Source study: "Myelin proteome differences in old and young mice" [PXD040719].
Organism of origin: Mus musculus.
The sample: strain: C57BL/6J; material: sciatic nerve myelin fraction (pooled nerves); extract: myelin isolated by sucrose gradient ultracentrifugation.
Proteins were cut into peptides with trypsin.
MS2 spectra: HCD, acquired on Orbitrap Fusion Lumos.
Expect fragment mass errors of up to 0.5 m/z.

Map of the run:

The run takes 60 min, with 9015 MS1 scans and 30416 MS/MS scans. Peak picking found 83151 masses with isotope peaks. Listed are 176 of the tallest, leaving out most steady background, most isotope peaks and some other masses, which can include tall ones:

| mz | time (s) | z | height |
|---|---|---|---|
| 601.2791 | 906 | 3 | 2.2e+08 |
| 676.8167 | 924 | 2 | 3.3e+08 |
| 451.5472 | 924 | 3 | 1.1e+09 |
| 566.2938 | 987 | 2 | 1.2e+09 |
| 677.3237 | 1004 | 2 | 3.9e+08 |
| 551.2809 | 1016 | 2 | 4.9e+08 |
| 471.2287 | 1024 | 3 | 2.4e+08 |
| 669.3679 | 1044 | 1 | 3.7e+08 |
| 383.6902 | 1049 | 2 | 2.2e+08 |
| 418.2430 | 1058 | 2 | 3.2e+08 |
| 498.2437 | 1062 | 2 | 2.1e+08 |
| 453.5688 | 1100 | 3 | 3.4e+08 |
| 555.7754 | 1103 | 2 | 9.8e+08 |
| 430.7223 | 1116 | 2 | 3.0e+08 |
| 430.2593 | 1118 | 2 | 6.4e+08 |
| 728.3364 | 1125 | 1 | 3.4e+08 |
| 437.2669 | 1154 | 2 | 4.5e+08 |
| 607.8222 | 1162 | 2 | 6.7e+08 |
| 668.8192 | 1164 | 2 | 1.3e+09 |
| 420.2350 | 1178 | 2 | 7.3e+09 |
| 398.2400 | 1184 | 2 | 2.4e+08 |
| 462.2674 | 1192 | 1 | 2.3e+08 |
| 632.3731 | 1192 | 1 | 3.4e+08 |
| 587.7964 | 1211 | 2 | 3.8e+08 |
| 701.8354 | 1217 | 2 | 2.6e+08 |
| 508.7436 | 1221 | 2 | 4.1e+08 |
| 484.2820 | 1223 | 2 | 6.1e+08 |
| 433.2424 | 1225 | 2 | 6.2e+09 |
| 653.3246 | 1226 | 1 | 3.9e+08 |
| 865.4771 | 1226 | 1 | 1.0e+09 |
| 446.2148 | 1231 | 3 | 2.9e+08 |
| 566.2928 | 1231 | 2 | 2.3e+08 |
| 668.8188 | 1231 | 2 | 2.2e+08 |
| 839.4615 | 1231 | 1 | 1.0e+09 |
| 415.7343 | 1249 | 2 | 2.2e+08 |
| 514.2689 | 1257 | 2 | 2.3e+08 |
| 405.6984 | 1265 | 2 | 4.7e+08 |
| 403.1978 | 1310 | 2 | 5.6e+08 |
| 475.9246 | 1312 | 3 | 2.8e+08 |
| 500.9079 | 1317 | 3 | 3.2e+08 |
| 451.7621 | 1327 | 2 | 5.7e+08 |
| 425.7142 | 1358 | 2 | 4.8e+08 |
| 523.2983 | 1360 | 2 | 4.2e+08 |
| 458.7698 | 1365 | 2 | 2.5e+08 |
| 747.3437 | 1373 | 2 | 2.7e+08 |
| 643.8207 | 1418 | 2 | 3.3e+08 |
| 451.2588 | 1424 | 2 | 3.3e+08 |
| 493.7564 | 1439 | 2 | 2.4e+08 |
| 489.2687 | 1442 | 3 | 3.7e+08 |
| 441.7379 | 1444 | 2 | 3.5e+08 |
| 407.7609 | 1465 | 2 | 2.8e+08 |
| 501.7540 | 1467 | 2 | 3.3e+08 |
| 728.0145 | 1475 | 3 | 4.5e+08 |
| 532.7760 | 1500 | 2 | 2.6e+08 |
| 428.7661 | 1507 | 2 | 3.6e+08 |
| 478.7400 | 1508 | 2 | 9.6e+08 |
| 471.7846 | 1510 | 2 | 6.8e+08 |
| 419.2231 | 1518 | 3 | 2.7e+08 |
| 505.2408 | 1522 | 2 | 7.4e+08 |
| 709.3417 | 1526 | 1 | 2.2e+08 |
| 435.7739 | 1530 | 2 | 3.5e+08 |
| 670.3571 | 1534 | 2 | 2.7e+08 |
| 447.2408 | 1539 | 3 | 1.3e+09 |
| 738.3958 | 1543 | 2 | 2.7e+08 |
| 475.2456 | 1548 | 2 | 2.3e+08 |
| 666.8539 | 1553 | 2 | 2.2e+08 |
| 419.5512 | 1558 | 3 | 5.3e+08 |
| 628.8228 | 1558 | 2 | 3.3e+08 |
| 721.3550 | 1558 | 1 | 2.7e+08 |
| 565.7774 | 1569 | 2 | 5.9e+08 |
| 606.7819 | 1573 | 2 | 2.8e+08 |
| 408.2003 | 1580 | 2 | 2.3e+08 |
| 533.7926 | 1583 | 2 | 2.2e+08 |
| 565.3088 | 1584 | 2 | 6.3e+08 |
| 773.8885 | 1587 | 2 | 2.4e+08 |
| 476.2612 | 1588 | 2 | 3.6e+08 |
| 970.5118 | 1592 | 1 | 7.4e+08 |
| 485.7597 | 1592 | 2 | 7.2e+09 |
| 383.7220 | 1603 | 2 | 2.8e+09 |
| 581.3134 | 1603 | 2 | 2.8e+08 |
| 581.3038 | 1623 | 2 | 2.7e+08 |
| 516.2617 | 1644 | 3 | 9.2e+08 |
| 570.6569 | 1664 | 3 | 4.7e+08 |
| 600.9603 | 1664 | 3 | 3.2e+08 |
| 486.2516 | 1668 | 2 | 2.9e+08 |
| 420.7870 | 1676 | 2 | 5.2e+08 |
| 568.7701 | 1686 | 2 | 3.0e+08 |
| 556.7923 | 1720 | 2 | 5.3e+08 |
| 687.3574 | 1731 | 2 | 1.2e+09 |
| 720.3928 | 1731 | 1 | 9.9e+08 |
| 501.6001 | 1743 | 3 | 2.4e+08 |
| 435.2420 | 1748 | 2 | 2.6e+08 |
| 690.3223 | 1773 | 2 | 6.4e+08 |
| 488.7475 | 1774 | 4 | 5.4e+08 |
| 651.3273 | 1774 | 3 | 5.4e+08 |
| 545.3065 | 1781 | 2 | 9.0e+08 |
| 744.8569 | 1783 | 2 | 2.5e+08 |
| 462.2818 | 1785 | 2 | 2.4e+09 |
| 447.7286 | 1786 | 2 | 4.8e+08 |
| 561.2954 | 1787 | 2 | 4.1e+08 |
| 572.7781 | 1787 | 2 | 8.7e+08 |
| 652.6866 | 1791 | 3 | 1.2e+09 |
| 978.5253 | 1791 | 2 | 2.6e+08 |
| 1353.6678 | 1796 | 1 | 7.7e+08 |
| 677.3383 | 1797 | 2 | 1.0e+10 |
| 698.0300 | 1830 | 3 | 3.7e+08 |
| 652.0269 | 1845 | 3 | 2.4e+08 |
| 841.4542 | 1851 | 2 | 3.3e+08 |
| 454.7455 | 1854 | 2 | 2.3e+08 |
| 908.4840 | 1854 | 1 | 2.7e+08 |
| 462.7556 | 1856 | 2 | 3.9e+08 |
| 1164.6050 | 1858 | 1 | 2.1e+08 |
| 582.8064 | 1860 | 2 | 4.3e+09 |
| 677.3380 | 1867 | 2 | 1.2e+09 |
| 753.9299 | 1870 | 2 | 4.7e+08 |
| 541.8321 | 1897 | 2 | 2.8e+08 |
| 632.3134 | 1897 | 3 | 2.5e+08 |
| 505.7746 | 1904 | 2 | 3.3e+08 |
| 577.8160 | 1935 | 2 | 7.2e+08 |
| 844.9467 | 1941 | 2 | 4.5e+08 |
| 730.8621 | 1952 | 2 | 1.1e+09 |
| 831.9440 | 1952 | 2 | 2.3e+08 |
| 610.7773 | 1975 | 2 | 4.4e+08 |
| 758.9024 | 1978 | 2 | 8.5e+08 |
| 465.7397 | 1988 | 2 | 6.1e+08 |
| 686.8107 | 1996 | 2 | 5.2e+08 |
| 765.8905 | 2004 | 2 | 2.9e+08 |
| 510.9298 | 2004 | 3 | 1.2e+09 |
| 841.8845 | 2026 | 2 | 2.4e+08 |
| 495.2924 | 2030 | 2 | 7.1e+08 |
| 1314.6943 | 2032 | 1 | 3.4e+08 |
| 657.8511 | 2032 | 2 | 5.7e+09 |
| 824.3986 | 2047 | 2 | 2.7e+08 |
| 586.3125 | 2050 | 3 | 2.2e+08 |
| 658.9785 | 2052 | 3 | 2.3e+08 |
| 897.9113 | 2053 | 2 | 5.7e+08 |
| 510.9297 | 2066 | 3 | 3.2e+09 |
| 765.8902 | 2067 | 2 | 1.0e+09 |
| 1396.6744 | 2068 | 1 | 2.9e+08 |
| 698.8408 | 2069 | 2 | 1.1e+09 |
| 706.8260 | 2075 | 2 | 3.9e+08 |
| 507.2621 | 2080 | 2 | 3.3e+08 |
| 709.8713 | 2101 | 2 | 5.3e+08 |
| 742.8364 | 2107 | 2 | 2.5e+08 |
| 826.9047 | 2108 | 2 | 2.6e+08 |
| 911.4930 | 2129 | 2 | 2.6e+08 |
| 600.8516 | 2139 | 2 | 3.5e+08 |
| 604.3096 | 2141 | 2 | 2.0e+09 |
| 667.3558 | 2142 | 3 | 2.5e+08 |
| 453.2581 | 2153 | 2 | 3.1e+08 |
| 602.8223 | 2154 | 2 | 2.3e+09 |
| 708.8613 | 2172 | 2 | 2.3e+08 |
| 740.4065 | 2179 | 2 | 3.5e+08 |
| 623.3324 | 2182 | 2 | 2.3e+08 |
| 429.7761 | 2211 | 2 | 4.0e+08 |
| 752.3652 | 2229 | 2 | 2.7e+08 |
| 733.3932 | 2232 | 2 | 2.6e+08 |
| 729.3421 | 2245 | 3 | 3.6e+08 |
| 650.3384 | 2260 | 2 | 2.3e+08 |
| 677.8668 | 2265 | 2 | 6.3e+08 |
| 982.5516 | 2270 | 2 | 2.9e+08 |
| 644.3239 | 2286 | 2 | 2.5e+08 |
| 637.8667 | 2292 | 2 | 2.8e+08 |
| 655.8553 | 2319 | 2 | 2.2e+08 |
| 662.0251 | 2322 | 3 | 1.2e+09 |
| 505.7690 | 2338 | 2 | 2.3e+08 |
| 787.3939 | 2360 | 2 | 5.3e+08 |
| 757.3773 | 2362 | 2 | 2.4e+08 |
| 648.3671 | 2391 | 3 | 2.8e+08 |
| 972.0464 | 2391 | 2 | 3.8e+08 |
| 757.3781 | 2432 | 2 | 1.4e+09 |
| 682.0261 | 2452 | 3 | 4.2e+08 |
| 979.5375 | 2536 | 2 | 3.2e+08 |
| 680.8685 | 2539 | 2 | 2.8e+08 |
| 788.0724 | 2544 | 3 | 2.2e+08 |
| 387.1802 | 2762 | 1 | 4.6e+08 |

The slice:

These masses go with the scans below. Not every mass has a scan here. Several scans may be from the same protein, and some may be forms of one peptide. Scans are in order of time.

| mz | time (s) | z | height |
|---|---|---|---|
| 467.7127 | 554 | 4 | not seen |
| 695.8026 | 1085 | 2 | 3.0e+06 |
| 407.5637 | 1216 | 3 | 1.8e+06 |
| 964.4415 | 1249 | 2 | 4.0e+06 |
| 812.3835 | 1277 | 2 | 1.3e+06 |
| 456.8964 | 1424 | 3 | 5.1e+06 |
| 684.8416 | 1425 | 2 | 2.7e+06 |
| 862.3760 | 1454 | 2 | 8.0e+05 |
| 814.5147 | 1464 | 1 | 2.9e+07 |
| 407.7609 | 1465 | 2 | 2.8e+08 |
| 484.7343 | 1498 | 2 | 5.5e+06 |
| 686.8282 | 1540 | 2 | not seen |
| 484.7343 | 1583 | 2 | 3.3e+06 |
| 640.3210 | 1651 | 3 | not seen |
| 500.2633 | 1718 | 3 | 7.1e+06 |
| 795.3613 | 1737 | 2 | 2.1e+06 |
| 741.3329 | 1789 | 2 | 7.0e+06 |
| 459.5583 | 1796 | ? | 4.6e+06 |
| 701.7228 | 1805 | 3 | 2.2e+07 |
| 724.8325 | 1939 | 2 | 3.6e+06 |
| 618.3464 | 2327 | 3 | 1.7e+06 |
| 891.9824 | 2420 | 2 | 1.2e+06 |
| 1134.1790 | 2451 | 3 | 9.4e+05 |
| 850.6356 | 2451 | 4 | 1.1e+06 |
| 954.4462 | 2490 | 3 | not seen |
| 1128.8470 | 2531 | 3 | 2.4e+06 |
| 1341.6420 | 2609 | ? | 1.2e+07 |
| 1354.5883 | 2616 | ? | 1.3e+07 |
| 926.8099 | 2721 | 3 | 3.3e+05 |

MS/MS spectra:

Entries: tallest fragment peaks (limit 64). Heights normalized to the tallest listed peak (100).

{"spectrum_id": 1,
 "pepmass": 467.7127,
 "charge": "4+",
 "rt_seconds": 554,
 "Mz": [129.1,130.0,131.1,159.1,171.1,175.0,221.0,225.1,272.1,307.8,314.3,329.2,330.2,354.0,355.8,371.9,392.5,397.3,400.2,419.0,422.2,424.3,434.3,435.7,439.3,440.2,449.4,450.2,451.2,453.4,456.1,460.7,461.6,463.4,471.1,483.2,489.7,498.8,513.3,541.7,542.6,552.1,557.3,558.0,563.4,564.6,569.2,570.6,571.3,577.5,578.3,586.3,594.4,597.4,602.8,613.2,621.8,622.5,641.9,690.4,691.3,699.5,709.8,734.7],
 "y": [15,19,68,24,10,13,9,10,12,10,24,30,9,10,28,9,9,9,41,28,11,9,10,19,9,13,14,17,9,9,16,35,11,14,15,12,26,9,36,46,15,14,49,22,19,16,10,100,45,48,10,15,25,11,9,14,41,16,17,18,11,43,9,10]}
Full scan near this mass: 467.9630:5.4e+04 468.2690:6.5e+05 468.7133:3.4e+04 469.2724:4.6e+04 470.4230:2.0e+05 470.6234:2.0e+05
Sequence: RSAGDASHEGGGAEDAAGPR - 0.99
Matched peaks: a1 = 129.1; y1 = 175.0; y2 = 272.1; y3 = 329.2; y4 = 400.2; p-18^4 = 463.4; b11^2 = 513.3; b12^2 = 541.7; y19^3 = 571.3; b13^2 = 577.5; y6 = 586.3; b14^2 = 641.9; b15^2 = 699.5

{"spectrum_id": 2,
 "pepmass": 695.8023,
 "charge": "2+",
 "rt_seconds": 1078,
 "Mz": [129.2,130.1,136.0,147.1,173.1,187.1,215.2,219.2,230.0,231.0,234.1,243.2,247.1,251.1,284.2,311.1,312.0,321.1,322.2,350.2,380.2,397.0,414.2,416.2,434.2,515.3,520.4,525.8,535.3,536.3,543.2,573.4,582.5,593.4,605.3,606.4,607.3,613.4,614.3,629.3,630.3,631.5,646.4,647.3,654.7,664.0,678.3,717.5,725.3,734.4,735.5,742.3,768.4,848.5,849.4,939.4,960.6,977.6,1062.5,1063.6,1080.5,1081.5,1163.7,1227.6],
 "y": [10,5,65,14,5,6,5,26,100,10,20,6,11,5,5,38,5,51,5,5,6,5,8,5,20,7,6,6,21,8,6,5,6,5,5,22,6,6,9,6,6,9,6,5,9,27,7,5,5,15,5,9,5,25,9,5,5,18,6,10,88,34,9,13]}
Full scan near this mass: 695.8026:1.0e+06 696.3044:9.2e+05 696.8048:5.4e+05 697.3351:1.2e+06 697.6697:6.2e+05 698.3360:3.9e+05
Sequence: YM[Oxidation]CENQATISSK - 0.99
Matched peaks: y1-18 = 129.2; y1 = 147.1; y2 = 234.1; b2 = 311.1; y3 = 321.1; b3 = 414.2; y4 = 434.2; a4 = 515.3; y5 = 535.3; y5 13C = 536.3; b4 = 543.2; y11-18^2 = 605.3; y6 = 606.4; y6 13C = 607.3; y11^2 = 614.3; a5 = 629.3; y7-17 = 717.5; y7 = 734.4; y7 13C = 735.5; y8 = 848.5; y8 13C = 849.4; b8-18 = 939.4; y9 = 977.6; y10-18 = 1062.5; y10-17 = 1063.6; y10 = 1080.5; y10 13C = 1081.5; y11 = 1227.6

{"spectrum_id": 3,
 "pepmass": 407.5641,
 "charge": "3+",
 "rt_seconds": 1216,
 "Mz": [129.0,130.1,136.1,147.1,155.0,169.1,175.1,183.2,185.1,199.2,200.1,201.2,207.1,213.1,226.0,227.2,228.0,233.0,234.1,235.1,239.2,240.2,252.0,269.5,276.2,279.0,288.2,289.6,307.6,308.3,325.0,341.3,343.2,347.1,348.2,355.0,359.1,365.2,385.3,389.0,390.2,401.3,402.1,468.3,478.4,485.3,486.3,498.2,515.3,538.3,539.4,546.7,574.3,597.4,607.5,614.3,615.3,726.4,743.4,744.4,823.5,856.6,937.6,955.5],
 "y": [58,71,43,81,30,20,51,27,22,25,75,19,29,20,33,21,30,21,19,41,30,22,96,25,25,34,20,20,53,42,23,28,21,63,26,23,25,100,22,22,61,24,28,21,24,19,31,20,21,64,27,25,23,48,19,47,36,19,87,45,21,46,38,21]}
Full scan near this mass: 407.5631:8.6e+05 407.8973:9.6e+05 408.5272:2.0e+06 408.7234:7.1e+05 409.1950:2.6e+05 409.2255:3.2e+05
Sequence: HNLIEVRPDK - 0.99
Matched peaks: y1-18 = 129.0; y1 = 147.1; b3^2 = 183.2; b2 = 252.0; y5^2 = 307.6; b3-18 = 347.1; y3 = 359.1; b3 = 365.2; b4 = 478.4; y8^2 = 485.3; y4-17 = 498.2; y4 = 515.3; b9^2 = 538.3; y5 = 614.3; y6 = 743.4; y6 13C = 744.4; y7 = 856.6

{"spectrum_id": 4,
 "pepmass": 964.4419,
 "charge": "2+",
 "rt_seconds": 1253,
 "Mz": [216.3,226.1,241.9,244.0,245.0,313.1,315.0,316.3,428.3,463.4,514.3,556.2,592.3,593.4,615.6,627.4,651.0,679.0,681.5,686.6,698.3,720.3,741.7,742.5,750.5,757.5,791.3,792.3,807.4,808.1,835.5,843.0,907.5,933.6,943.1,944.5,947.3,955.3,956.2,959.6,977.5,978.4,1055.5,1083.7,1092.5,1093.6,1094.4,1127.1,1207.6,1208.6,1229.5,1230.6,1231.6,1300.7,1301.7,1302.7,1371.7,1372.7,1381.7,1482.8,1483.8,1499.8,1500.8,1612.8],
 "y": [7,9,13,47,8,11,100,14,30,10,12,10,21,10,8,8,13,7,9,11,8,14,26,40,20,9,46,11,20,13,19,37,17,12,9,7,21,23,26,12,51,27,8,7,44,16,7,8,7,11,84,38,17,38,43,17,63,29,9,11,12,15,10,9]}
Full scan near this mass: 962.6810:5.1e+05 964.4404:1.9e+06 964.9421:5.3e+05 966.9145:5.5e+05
Sequence: NEAIQAAHDSVAQEGQCR as its M+1 isotope - 0.99
Matched peaks: a2 = 216.3; b2-18 = 226.1; b2 = 244.0; b3 = 315.0; b4 = 428.3; y4 = 463.4; b5 = 556.2; y5 = 592.3; y5 13C = 593.4; y11^2 = 615.6; b6 = 627.4; y12^2 = 651.0; b7-17 = 681.5; y13^2 = 686.6; b7 = 698.3; y6 = 720.3; y14^2 = 750.5; y7 = 791.3; y7 13C = 792.3; a8 = 807.4; b8 = 835.5; p-18^2 = 955.3; y9 = 977.5; y9 13C = 978.4; y10 = 1092.5; y10 13C = 1093.6; b12 = 1207.6; y11 = 1229.5; y11 13C = 1230.6; y12 = 1300.7; y13 = 1371.7; y13 13C = 1372.7; y14-17 = 1482.8; y14-17 13C = 1483.8; y14 = 1499.8; y14 13C = 1500.8; y15 = 1612.8

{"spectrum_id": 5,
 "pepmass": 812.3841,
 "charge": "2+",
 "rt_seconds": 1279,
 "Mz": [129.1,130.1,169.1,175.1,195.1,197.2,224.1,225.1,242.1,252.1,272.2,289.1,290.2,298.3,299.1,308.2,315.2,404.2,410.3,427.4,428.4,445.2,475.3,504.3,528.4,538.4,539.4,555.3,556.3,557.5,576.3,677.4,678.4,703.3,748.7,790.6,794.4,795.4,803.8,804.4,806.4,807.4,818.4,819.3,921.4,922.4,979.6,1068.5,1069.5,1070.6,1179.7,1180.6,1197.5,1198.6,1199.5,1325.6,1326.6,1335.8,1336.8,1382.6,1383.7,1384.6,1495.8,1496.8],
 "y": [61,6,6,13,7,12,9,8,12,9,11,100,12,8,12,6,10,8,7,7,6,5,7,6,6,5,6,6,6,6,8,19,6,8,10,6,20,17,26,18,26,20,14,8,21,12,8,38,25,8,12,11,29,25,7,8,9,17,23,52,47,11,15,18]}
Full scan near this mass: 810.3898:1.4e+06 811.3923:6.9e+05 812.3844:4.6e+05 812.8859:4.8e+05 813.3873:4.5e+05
Sequence: KLGQEFDETTADNR - 0.99
Matched peaks: y1 = 175.1; b2-18 = 224.1; b2 = 242.1; y2-17 = 272.2; y2 = 289.1; b3 = 299.1; y3 = 404.2; b4-17 = 410.3; b4 = 427.4; y4 = 475.3; a5 = 528.4; b5-18 = 538.4; b5-17 = 539.4; b5 = 556.3; y5 = 576.3; y6 = 677.4; y6 13C = 678.4; b6 = 703.3; y13^2 = 748.7; y7 = 806.4; b7 = 818.4; b7 13C = 819.3; y8 = 921.4; y8 13C = 922.4; y9 = 1068.5; y9 13C = 1069.5; y10 = 1197.5; y10 13C = 1198.6; y11 = 1325.6; b12 = 1335.8; y12 = 1382.6; y12 13C = 1383.7; y13 = 1495.8

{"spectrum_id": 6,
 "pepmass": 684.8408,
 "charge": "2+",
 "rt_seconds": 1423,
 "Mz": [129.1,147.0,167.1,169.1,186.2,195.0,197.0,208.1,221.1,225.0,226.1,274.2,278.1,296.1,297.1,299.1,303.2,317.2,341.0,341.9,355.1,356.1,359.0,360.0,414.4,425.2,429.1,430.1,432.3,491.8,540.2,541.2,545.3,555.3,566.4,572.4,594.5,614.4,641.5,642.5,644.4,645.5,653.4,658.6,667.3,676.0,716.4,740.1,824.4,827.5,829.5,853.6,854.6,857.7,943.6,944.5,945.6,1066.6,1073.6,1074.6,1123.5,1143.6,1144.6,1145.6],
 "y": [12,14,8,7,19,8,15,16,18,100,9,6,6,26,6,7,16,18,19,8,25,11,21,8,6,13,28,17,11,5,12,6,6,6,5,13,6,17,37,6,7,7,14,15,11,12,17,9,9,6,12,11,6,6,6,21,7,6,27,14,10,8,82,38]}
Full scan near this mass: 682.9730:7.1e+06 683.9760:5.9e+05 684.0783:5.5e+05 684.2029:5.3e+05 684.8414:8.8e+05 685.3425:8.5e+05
Sequence: SHAEDLGNLEGVK - 0.99
Matched peaks: y1-18 = 129.1; y1 = 147.0; a2 = 197.0; b2 = 225.0; b3-18 = 278.1; b3 = 296.1; y3 = 303.2; y7^2 = 359.0; y4-18 = 414.4; b4 = 425.2; y4 = 432.3; b5 = 540.2; y5 = 545.3; y12^2 = 641.5; b6 = 653.4; p-18^2 = 676.0; y7 = 716.4; b8 = 824.4; y8 = 829.5; y9 = 944.5; y9 13C = 945.6; b10 = 1066.6; y10 = 1073.6; y10 13C = 1074.6; b11 = 1123.5; y11 = 1144.6; y11 13C = 1145.6

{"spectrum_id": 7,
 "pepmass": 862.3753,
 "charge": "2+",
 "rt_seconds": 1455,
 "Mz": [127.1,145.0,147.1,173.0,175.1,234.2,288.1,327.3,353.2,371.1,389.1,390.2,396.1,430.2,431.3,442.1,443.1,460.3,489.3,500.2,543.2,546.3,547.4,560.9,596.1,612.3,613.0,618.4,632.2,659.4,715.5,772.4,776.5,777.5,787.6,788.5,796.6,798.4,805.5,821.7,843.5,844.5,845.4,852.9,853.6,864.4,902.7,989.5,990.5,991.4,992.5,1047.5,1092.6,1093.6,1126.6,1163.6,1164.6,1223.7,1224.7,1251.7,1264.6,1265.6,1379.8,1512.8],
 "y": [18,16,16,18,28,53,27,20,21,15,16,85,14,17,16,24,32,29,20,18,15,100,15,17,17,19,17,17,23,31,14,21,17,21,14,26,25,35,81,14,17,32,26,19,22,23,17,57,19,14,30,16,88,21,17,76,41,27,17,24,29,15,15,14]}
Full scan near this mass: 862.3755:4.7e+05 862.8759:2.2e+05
Sequence: GDN[Deamidated]GDTACSNEIGVGVSK - 0.98
Matched peaks: a2 = 145.0; y1 = 147.1; b2 = 173.0; y2 = 234.2; b3 = 288.1; y4 = 390.2; b5-18 = 442.1; b5-17 = 443.1; y5 = 489.3; b6-18 = 543.2; y6 = 546.3; y6 13C = 547.4; b7 = 632.2; y7 = 659.4; y16^2 = 776.5; y8 = 788.5; p-18^2 = 853.6; y10 = 989.5; y10 13C = 990.5; y11 = 1092.6; y11 13C = 1093.6; y12 = 1163.6; y12 13C = 1164.6; y13 = 1264.6; y13 13C = 1265.6; y14 = 1379.8

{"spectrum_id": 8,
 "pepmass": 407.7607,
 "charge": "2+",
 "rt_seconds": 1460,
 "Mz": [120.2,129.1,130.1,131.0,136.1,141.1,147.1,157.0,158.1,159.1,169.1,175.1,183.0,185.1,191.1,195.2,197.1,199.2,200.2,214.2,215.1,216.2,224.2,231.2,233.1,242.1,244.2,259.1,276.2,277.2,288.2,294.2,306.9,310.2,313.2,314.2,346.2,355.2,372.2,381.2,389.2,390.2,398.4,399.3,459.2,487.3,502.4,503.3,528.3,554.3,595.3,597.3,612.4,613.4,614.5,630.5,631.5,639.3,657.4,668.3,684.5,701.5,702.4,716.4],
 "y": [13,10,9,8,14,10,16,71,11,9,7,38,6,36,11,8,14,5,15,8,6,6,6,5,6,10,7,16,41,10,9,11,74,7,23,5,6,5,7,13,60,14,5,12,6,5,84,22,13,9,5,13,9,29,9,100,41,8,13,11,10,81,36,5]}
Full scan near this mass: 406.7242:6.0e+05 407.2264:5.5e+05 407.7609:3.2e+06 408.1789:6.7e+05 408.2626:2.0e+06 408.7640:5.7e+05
Sequence: LAQLITR - 0.90
Matched peaks: a2 or y1-18 = 157.0; y1 = 175.1; b2 = 185.1; y2-17 = 259.1; y2 = 276.2; b3 = 313.2; y3-17 = 372.2; y3 = 389.2; y3 13C = 390.2; a4 = 398.4; y4 = 502.4; y4 13C = 503.3; y5-18 or a6 = 612.4; y5-17 = 613.4; y5-17 13C = 614.5; y5 = 630.5; y5 13C = 631.5; y6 = 701.5; y6 13C = 702.4

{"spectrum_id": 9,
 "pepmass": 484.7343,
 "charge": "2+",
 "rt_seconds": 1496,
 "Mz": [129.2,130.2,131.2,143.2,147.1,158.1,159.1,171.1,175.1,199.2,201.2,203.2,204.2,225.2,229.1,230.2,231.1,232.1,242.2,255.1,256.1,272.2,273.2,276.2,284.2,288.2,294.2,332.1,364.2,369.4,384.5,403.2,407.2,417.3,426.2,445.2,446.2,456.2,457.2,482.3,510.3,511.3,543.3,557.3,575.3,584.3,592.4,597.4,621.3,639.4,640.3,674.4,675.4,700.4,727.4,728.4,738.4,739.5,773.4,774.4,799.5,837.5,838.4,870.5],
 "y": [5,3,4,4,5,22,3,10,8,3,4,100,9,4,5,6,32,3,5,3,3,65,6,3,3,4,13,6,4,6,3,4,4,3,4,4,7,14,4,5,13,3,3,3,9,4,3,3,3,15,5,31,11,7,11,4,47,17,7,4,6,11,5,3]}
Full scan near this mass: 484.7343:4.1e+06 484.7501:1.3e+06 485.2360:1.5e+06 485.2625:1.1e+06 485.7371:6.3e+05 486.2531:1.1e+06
Sequence: MVVECIM[Oxidation]K - 0.99
Matched peaks: y1-18 = 129.2; y1 = 147.1; a2 = 203.2; b2 = 231.1; y2-18 = 276.2; y2 = 294.2; y3 = 407.2; y4 = 510.3; y4 13C = 511.3; y5-18 = 621.3; y5 = 639.4; y5 13C = 640.3; b6 = 675.4; y6 = 738.4; y6 13C = 739.5; y7 = 837.5; y7 13C = 838.4

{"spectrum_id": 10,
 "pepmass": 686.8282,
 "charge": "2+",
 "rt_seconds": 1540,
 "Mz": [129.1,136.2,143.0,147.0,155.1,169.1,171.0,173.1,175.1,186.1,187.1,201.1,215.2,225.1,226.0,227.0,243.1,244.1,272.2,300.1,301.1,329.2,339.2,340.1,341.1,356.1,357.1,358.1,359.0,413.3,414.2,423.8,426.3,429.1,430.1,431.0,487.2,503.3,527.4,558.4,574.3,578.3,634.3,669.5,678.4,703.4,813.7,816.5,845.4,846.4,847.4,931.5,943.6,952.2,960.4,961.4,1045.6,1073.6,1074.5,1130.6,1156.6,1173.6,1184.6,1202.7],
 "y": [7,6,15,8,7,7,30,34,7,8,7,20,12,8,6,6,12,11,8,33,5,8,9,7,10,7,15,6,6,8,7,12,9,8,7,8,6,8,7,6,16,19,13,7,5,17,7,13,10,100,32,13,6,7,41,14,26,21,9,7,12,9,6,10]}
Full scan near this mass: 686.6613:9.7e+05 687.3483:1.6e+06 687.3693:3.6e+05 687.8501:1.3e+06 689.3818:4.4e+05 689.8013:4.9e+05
Sequence: VAELNPDENCIR - 0.99
Matched peaks: a2 = 143.0; b2 = 171.0; y1 = 175.1; a3 = 272.2; b3 = 300.1; b4 = 413.3; y7^2 = 423.8; y4-18 = 487.2; b5 = 527.4; y5 = 634.3; y7 = 846.4; y7 13C = 847.4; y8 = 960.4; y8 13C = 961.4; y9 = 1073.6; y9 13C = 1074.5; y10-18 = 1184.6; y10 = 1202.7

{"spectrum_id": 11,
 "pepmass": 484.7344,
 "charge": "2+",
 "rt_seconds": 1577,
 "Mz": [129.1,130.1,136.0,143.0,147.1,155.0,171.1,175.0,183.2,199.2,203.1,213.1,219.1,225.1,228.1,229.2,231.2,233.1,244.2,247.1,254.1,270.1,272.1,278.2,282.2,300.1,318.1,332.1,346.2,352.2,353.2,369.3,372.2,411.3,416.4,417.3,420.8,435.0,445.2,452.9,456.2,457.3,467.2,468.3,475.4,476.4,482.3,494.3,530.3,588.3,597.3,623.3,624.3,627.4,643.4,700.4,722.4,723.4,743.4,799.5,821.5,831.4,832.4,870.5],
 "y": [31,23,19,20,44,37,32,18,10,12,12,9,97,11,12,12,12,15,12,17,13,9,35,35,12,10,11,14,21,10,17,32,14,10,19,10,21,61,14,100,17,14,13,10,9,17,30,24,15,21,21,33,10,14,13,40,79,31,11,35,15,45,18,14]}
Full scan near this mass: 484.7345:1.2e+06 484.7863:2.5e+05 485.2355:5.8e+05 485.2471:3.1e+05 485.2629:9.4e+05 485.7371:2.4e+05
Sequence: M[Oxidation]VVECIMK - 0.99
Matched peaks: y1-18 = 129.1; y1 = 147.1; a2 = 219.1; b2-18 = 229.2; b2 = 247.1; y2 = 278.2; a3 = 318.1; b3 = 346.2; y7^2 = 411.3; y4 = 494.3; y5 = 623.3; y5 13C = 624.3; y6 = 722.4; y6 13C = 723.4; y7 = 821.5

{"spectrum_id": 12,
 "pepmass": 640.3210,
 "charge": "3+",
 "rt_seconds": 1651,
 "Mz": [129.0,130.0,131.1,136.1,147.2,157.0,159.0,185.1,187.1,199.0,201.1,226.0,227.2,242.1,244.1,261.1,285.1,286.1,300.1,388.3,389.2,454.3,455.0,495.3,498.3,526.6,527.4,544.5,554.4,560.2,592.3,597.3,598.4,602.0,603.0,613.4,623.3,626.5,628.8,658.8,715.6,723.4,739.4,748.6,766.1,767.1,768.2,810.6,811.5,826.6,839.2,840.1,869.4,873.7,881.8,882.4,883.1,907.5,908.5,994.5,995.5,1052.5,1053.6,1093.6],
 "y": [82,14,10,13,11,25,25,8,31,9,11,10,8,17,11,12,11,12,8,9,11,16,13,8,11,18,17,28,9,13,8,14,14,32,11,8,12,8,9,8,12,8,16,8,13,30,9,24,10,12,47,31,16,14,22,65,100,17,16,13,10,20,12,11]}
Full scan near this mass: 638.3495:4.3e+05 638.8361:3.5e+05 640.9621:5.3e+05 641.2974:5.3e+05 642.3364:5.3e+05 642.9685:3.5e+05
Sequence: LQFHNVKPECLDAYNK - 0.99
Matched peaks: y1-18 = 129.0; imm Y = 136.1; y1 = 147.2; b2 = 242.1; y2-17 = 244.1; y2 = 261.1; b3 = 389.2; y4 = 495.3; y14^3 = 560.2; y5-18 = 592.3; b5-17 = 623.3; y6 = 723.4; b6 = 739.4; b13^2 = 748.6; y13^2 = 766.1; y7 = 826.6; y14^2 = 839.2; y9 = 1052.5; y9 13C = 1053.6; b9 = 1093.6

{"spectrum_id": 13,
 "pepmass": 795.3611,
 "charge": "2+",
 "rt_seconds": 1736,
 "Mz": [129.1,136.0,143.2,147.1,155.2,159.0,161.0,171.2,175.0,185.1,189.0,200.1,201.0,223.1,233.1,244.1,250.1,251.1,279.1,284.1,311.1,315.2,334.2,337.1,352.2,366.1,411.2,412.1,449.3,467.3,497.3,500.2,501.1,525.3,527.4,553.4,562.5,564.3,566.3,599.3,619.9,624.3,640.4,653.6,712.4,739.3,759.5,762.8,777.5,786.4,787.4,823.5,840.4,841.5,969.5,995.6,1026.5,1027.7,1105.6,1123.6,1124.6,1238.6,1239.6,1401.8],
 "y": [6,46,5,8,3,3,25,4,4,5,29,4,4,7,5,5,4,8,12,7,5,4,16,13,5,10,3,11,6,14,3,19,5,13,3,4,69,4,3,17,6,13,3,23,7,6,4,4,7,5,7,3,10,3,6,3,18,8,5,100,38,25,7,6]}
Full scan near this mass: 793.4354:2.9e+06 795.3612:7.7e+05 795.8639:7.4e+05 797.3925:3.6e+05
Sequence: TSYDPGEQIVYSCK - 0.99
Matched peaks: y1-18 = 129.1; imm Y = 136.0; y1 = 147.1; a2 = 161.0; b2-18 = 171.2; b2 = 189.0; y2-17 = 233.1; y2 = 250.1; b3-18 = 334.2; y3 = 337.1; b3 = 352.2; b4-18 = 449.3; b4 = 467.3; y4 = 500.2; y4 13C = 501.1; y10^2 = 562.5; b5 = 564.3; y5 = 599.3; y11^2 = 619.9; y6 = 712.4; p-18^2 = 786.4; y7 = 840.4; y7 13C = 841.5; y8 = 969.5; y9 = 1026.5; y9 13C = 1027.7; y10-18 = 1105.6; y10 = 1123.6; y10 13C = 1124.6; y11 = 1238.6; y11 13C = 1239.6

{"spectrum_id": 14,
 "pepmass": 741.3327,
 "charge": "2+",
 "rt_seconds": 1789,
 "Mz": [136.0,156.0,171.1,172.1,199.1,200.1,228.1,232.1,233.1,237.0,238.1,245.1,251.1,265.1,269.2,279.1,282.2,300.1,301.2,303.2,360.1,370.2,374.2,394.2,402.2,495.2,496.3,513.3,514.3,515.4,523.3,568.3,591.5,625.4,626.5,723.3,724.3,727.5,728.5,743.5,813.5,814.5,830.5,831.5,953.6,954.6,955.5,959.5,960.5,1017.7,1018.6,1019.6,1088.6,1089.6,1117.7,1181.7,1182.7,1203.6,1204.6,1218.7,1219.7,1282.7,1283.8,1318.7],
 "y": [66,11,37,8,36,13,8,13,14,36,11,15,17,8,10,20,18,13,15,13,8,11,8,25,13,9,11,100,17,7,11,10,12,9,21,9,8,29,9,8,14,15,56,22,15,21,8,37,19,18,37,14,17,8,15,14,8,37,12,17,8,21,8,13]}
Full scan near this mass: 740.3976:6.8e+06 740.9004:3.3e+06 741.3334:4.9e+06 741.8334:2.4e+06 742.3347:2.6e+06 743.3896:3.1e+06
Sequence: YDDEECTLPIAGR - 0.99
Matched peaks: y2 = 232.1; a2 = 251.1; b2 = 279.1; y3 = 303.2; b3 = 394.2; a4 or y5-18 = 495.2; y5-17 = 496.3; y5 = 513.3; y5 13C = 514.3; b4 = 523.3; y6 = 626.5; y7 = 727.5; y7 13C = 728.5; y8 = 830.5; y8 13C = 831.5; y9 = 959.5; y9 13C = 960.5; y10 = 1088.6; y10 13C = 1089.6; y11 = 1203.6; y11 13C = 1204.6; y12 = 1318.7

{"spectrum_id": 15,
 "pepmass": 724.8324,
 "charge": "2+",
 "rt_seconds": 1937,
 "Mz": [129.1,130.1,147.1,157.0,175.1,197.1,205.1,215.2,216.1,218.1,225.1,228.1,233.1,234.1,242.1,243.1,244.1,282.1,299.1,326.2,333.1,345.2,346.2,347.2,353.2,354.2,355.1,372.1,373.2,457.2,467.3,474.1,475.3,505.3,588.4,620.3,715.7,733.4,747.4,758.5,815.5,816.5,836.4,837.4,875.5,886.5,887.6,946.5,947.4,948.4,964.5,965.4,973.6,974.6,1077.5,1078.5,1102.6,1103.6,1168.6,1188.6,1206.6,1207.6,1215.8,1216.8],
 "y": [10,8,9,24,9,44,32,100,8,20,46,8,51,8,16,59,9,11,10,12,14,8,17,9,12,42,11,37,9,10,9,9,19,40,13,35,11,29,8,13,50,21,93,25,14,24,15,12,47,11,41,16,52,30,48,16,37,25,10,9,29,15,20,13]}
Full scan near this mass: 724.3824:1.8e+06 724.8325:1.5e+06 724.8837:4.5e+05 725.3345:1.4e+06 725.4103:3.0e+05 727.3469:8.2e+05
Sequence: ELELQCLDGDDAK - 0.99
Matched peaks: y1-18 = 129.1; y1 = 147.1; a2 = 215.2; y2 = 218.1; b2-18 = 225.1; b2 = 243.1; y3 = 333.1; b3-18 = 354.2; b3-18 13C = 355.1; b3 = 372.1; b3 13C = 373.2; a4 = 457.2; b4-18 = 467.3; y5 = 505.3; y6 = 620.3; p-18^2 = 715.7; y7 = 733.4; y8 = 836.4; y8 13C = 837.4; y9-18 = 946.5; y9-17 = 947.4; y9-17 13C = 948.4; y9 = 964.5; y9 13C = 965.4; y10 = 1077.5; y10 13C = 1078.5; y11-18 = 1188.6; y11 = 1206.6; y11 13C = 1207.6

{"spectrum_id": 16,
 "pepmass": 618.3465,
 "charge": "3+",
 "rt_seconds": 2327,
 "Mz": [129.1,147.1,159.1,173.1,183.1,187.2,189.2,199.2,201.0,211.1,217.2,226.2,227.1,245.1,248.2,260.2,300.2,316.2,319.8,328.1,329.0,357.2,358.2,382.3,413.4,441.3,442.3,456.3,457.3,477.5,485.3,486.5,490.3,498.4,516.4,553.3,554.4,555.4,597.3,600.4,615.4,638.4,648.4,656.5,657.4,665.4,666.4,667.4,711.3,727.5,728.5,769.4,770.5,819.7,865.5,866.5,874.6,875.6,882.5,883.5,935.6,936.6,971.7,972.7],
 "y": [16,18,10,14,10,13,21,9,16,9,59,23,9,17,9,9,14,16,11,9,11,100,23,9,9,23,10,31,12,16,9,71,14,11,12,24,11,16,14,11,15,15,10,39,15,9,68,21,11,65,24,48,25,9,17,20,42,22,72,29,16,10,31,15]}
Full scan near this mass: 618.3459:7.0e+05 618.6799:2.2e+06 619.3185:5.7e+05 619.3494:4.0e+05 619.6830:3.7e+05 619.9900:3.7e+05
Sequence: ICPKPDDLPFATVVPLK - 0.99
Matched peaks: y1 = 147.1; a2 = 189.2; b2 = 217.2; y2 = 260.2; y3 = 357.2; y3 13C = 358.2; y4 = 456.3; y4 13C = 457.3; y9^2 = 486.5; b9^2 = 490.3; y5 = 555.4; y11^2 = 600.4; y6 = 656.5; y6 13C = 657.4; y7 = 727.5; y7 13C = 728.5; b7 = 769.4; y8 = 874.6; y8 13C = 875.6; b8 = 882.5; b8 13C = 883.5; y9 = 971.7; y9 13C = 972.7

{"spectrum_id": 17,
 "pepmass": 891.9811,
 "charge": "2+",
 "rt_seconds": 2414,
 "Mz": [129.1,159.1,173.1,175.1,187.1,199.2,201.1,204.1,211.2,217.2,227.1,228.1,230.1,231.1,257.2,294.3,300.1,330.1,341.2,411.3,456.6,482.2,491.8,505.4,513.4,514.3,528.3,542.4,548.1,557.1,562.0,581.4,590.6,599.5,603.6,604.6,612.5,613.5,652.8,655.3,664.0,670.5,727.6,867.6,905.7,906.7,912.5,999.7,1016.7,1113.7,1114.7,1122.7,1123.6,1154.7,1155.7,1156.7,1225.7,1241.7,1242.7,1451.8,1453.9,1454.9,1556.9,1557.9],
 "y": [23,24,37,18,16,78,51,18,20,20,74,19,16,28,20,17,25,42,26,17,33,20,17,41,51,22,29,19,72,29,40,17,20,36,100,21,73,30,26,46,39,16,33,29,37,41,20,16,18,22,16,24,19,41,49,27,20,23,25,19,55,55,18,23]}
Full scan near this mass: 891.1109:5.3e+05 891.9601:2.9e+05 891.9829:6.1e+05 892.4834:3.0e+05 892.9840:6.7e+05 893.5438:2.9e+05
Sequence: ILCPGGEGFRPNPITVI - 0.99
Matched peaks: a2 = 199.2; b2 = 227.1; y2 = 231.1; b3 = 330.1; a6 = 513.4; y5 = 542.4; b7 = 670.5; y14^2 = 727.6; y10 = 1113.7; y10 13C = 1114.7; y11-17 = 1225.7; b12 = 1241.7; y11 = 1242.7; b14 = 1451.8; y14 = 1453.9; y14 13C = 1454.9; y15 = 1556.9

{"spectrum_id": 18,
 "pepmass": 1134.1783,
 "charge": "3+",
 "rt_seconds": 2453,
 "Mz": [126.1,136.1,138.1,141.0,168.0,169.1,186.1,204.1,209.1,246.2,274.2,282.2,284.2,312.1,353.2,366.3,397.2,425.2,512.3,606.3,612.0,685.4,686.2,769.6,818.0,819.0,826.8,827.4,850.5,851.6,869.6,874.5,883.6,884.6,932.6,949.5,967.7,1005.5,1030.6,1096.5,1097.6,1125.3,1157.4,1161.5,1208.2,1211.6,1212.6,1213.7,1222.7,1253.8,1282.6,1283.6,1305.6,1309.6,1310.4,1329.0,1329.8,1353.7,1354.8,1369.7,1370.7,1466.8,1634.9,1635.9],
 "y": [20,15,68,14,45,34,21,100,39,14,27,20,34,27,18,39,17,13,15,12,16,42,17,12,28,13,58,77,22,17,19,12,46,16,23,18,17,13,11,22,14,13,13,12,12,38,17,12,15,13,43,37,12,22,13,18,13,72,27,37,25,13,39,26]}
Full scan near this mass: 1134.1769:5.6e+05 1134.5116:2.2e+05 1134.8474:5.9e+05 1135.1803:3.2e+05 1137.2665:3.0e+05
Sequence: AHCLSEVEHDTM[Oxidation]PADLPAIAADFVEDQEVCK as its M+1 isotope - 0.98
Matched peaks: b2 = 209.1; a3 = 284.2; b3 = 312.1; a4 = 397.2; b4 = 425.2; b5 = 512.3; y5 = 606.3; b11^2 = 612.0; b12^2 = 685.4; b14^2 or y14^2 = 769.6; b15^2 = 826.8; y7 = 850.5; b8 = 869.6; y16^2 or b16-18^2 = 874.5; b16^2 = 883.6; y8 = 949.5; y18^2 or b18^2 = 967.7; y28^3 = 1030.6; y9 = 1096.5; y9 13C = 1097.6; y10 = 1211.6; y10 13C = 1212.6; b11 = 1222.7; y11 = 1282.6; y11 13C = 1283.6; y12 = 1353.7; y12 13C = 1354.8; b12 = 1369.7; b12 13C = 1370.7; y13 or b13 = 1466.8; y15 = 1634.9; y15 13C = 1635.9

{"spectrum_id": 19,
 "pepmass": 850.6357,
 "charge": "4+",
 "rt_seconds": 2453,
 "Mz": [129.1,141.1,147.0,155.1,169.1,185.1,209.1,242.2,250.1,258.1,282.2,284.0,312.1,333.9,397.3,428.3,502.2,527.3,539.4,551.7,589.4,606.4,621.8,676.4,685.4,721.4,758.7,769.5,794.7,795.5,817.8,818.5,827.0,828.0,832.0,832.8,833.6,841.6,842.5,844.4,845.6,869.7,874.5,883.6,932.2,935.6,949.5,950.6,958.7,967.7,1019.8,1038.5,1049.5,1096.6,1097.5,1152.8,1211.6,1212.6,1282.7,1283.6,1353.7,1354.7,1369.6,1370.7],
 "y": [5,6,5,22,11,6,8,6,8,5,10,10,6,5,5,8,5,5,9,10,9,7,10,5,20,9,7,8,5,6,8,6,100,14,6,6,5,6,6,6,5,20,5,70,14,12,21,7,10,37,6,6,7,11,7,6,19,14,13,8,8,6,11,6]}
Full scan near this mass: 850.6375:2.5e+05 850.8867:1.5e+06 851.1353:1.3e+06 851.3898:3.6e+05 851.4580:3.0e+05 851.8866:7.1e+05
Sequence: AHCLSEVEHDTM[Oxidation]PADLPAIAADFVEDQEVCK - 0.99
Matched peaks: y1-18 = 129.1; y1 = 147.0; b2 = 209.1; y2 = 250.1; b3 = 312.1; a4 = 397.3; b15^3 = 551.7; y5-17 or b16^3 = 589.4; y5 = 606.4; b17^3 = 621.8; b12^2 = 685.4; y6 = 721.4; b14^2 or y14^2 = 769.5; b15^2 = 827.0; b16^2 = 883.6; y17^2 or b17^2 = 932.2; y8 = 949.5; y8 13C = 950.6; b18-18^2 or y18-18^2 = 958.7; y18^2 or b18^2 = 967.7; y9 = 1096.6; y9 13C = 1097.5; b22^2 = 1152.8; y10 = 1211.6; y10 13C = 1212.6; y11 = 1282.7; y11 13C = 1283.6; y12 = 1353.7; y12 13C = 1354.7; b12 = 1369.6; b12 13C = 1370.7

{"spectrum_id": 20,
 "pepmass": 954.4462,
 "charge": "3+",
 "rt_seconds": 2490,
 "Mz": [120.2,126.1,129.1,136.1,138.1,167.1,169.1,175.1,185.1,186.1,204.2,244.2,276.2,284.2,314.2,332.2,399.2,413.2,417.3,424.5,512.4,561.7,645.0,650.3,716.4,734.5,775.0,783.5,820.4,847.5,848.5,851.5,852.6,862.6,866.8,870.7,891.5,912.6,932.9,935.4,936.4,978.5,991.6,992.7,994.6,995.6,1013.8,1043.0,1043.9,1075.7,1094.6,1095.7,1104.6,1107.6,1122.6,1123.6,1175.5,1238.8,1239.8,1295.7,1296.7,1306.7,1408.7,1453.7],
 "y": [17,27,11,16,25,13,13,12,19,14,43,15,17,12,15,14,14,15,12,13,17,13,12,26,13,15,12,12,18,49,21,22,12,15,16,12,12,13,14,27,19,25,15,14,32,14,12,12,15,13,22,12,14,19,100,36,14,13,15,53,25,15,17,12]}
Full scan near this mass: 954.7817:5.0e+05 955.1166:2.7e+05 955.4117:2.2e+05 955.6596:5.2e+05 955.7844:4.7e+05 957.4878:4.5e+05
Sequence: FRCPETLFQPSFIGMESAGIHETTY - 0.99
Matched peaks: imm F = 120.2; imm Y = 136.1; b3^2 = 204.2; a2 = 276.2; b7^2 = 424.5; y5 = 650.3; b6-18 = 716.4; b6 = 734.5; b13-18^2 = 775.0; y7 = 820.4; b7 = 847.5; b7 13C = 848.5; y16^2 = 870.7; y8 = 891.5; y9 = 978.5; b8 = 994.6; b8 13C = 995.6; a9 = 1094.6; b9-18 = 1104.6; y10 = 1107.6; b9 = 1122.6; b9 13C = 1123.6; b22^2 = 1239.8; y12 = 1295.7; y12 13C = 1296.7; b11 = 1306.7; y13 = 1408.7; b12 = 1453.7

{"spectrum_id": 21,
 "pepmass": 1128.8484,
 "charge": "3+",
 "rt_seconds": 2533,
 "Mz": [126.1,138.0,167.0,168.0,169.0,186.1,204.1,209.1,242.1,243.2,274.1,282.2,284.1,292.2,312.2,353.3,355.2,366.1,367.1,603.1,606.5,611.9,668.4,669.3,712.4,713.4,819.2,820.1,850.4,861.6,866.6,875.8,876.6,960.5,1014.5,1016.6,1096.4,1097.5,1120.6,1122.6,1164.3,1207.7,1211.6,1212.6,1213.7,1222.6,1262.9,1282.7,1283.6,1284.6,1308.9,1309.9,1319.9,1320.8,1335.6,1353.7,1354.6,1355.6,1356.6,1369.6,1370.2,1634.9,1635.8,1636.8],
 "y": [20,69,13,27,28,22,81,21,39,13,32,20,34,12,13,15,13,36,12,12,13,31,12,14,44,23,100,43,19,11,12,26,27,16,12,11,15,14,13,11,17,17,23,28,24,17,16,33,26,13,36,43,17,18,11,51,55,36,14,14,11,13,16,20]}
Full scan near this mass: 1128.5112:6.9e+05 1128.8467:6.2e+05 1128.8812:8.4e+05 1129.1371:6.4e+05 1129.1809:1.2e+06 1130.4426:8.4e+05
Sequence: AHCLSEVEHDTMPADLPAIAADFVEDQEVCK as its M+1 isotope - 0.90
Matched peaks: b2 = 209.1; a3 = 284.1; b3 = 312.2; y5 or y10^2 = 606.5; b11^2 = 611.9; a7 = 712.4; b15^2 = 819.2; y7 = 850.4; b16-18^2 = 866.6; b16^2 = 875.8; y9 = 1096.4; p-18^3 = 1122.6; y10 = 1211.6; b11 = 1222.6; y11 = 1282.7; y11 13C = 1283.6; b12-18 or y12-18 = 1335.6; y12 or b12 = 1353.7; y15 = 1634.9; b15 = 1636.8

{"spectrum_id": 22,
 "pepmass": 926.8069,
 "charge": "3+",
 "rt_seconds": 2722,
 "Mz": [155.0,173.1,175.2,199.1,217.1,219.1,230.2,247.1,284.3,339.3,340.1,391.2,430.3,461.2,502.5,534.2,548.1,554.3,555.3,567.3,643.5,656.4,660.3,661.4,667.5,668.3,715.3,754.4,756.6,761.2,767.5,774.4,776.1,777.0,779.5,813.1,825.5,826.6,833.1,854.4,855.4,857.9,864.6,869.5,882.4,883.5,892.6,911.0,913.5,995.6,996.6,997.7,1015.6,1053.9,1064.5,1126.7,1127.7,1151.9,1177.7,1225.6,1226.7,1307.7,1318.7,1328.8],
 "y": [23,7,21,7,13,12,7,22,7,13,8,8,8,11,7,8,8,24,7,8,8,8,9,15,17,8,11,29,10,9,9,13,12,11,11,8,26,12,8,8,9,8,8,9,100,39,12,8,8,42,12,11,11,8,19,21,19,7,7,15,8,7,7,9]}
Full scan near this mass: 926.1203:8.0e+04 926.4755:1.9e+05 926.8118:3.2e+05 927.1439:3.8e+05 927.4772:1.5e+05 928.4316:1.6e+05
Sequence: FVLTSIIQLMSCLCVMIGASIYTDR as its M+1 isotope - 0.90
Matched peaks: y1 = 175.2; a2 = 219.1; b2-17 = 230.2; b2 = 247.1; y3 = 391.2; b4 = 461.2; y4 = 554.3; y4 13C = 555.3; b6-18 = 643.5; b6 = 661.4; y5 = 667.5; y5 13C = 668.3; y6 = 754.4; b7-18 = 756.6; b7 = 774.4; y7 = 825.5; y8 = 882.4; y8 13C = 883.5; y9 = 995.6; y9 13C = 996.6; b9 = 1015.6; y10 = 1126.7; y10 13C = 1127.7; y11 = 1225.6; y11 13C = 1226.7; b12-18 = 1318.7; y12 = 1328.8

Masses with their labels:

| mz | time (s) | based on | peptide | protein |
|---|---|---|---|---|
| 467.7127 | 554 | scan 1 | RSAGDASHEGGGAEDAAGPR | Fmn2 |
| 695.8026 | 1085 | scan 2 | YM[Oxidation]CENQATISSK | Alb |
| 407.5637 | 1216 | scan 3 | HNLIEVRPDK | Sqor |
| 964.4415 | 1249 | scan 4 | NEAIQAAHDSVAQEGQCR as its M+1 isotope | Uchl1 |
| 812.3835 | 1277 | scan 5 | KLGQEFDETTADNR | Pmp2 |
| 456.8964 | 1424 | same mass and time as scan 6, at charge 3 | SHAEDLGNLEGVK | Slc4a1 |
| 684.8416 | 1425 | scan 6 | SHAEDLGNLEGVK | Slc4a1 |
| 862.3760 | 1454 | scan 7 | GDN[Deamidated]GDTACSNEIGVGVSK | Fbn1 |
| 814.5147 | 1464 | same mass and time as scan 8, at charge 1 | LAQLITR | Myh4 (or a close relative) |
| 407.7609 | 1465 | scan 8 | LAQLITR | Myh4 (or a close relative) |
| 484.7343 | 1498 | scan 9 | MVVECIM[Oxidation]K | Pmp2 |
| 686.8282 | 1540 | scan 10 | VAELNPDENCIR | Sqor |
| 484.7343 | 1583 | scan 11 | M[Oxidation]VVECIMK | Pmp2 |
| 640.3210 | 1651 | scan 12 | LQFHNVKPECLDAYNK | Nipsnap2 |
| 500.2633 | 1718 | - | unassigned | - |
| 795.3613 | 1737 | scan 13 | TSYDPGEQIVYSCK | Apoh |
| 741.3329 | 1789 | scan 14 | YDDEECTLPIAGR | Fbn1 |
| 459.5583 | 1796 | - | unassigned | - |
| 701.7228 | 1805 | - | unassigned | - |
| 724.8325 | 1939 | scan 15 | ELELQCLDGDDAK | Slc4a1 |
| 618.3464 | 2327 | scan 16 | ICPKPDDLPFATVVPLK | Apoh |
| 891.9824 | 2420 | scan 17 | ILCPGGEGFRPNPITVI | Fbn1 |
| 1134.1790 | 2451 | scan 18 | AHCLSEVEHDTM[Oxidation]PADLPAIAADFVEDQEVCK as its M+1 isotope | Alb |
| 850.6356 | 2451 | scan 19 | AHCLSEVEHDTM[Oxidation]PADLPAIAADFVEDQEVCK | Alb |
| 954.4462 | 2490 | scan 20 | FRCPETLFQPSFIGMESAGIHETTY | Acta1 (or a close relative) |
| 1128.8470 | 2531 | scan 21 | AHCLSEVEHDTMPADLPAIAADFVEDQEVCK as its M+1 isotope | Alb |
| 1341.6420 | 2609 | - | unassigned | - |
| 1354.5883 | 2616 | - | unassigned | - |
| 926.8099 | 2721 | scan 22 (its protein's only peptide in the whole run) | FVLTSIIQLMSCLCVMIGASIYTDR as its M+1 isotope | Emp2 (rests on one peptide) |

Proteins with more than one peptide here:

- Scans 2, 18, 19 and 21: 2 peptides of Albumin (Alb, P07724). These scans cover residues 287-298 and 311-341 of its 608 residues.
- Scans 3 and 10: 2 peptides of Sulfide:quinone oxidoreductase, mitochondrial (Sqor, Q9R112). These scans cover residues 118-129 and 261-270 of its 450 residues.
- Scans 5, 9 and 11: 2 peptides of Myelin P2 protein (Pmp2, P24526). These scans cover residues 66-79 and 114-121 of its 132 residues.
- Scans 6 and 15: 2 peptides of Band 3 anion transport protein (Slc4a1, P04919). These scans cover residues 176-188 and 898-910 of its 929 residues.
- Scans 7, 14 and 17: 3 peptides of Fibrillin-1 (Fbn1, Q61554). These scans cover residues 964-976, 1544-1561 and 1589-1605 of its 2873 residues.
- Scans 13 and 16: 2 peptides of Beta-2-glycoprotein 1 (Apoh, Q01339). These scans cover residues 22-52 of its 345 residues.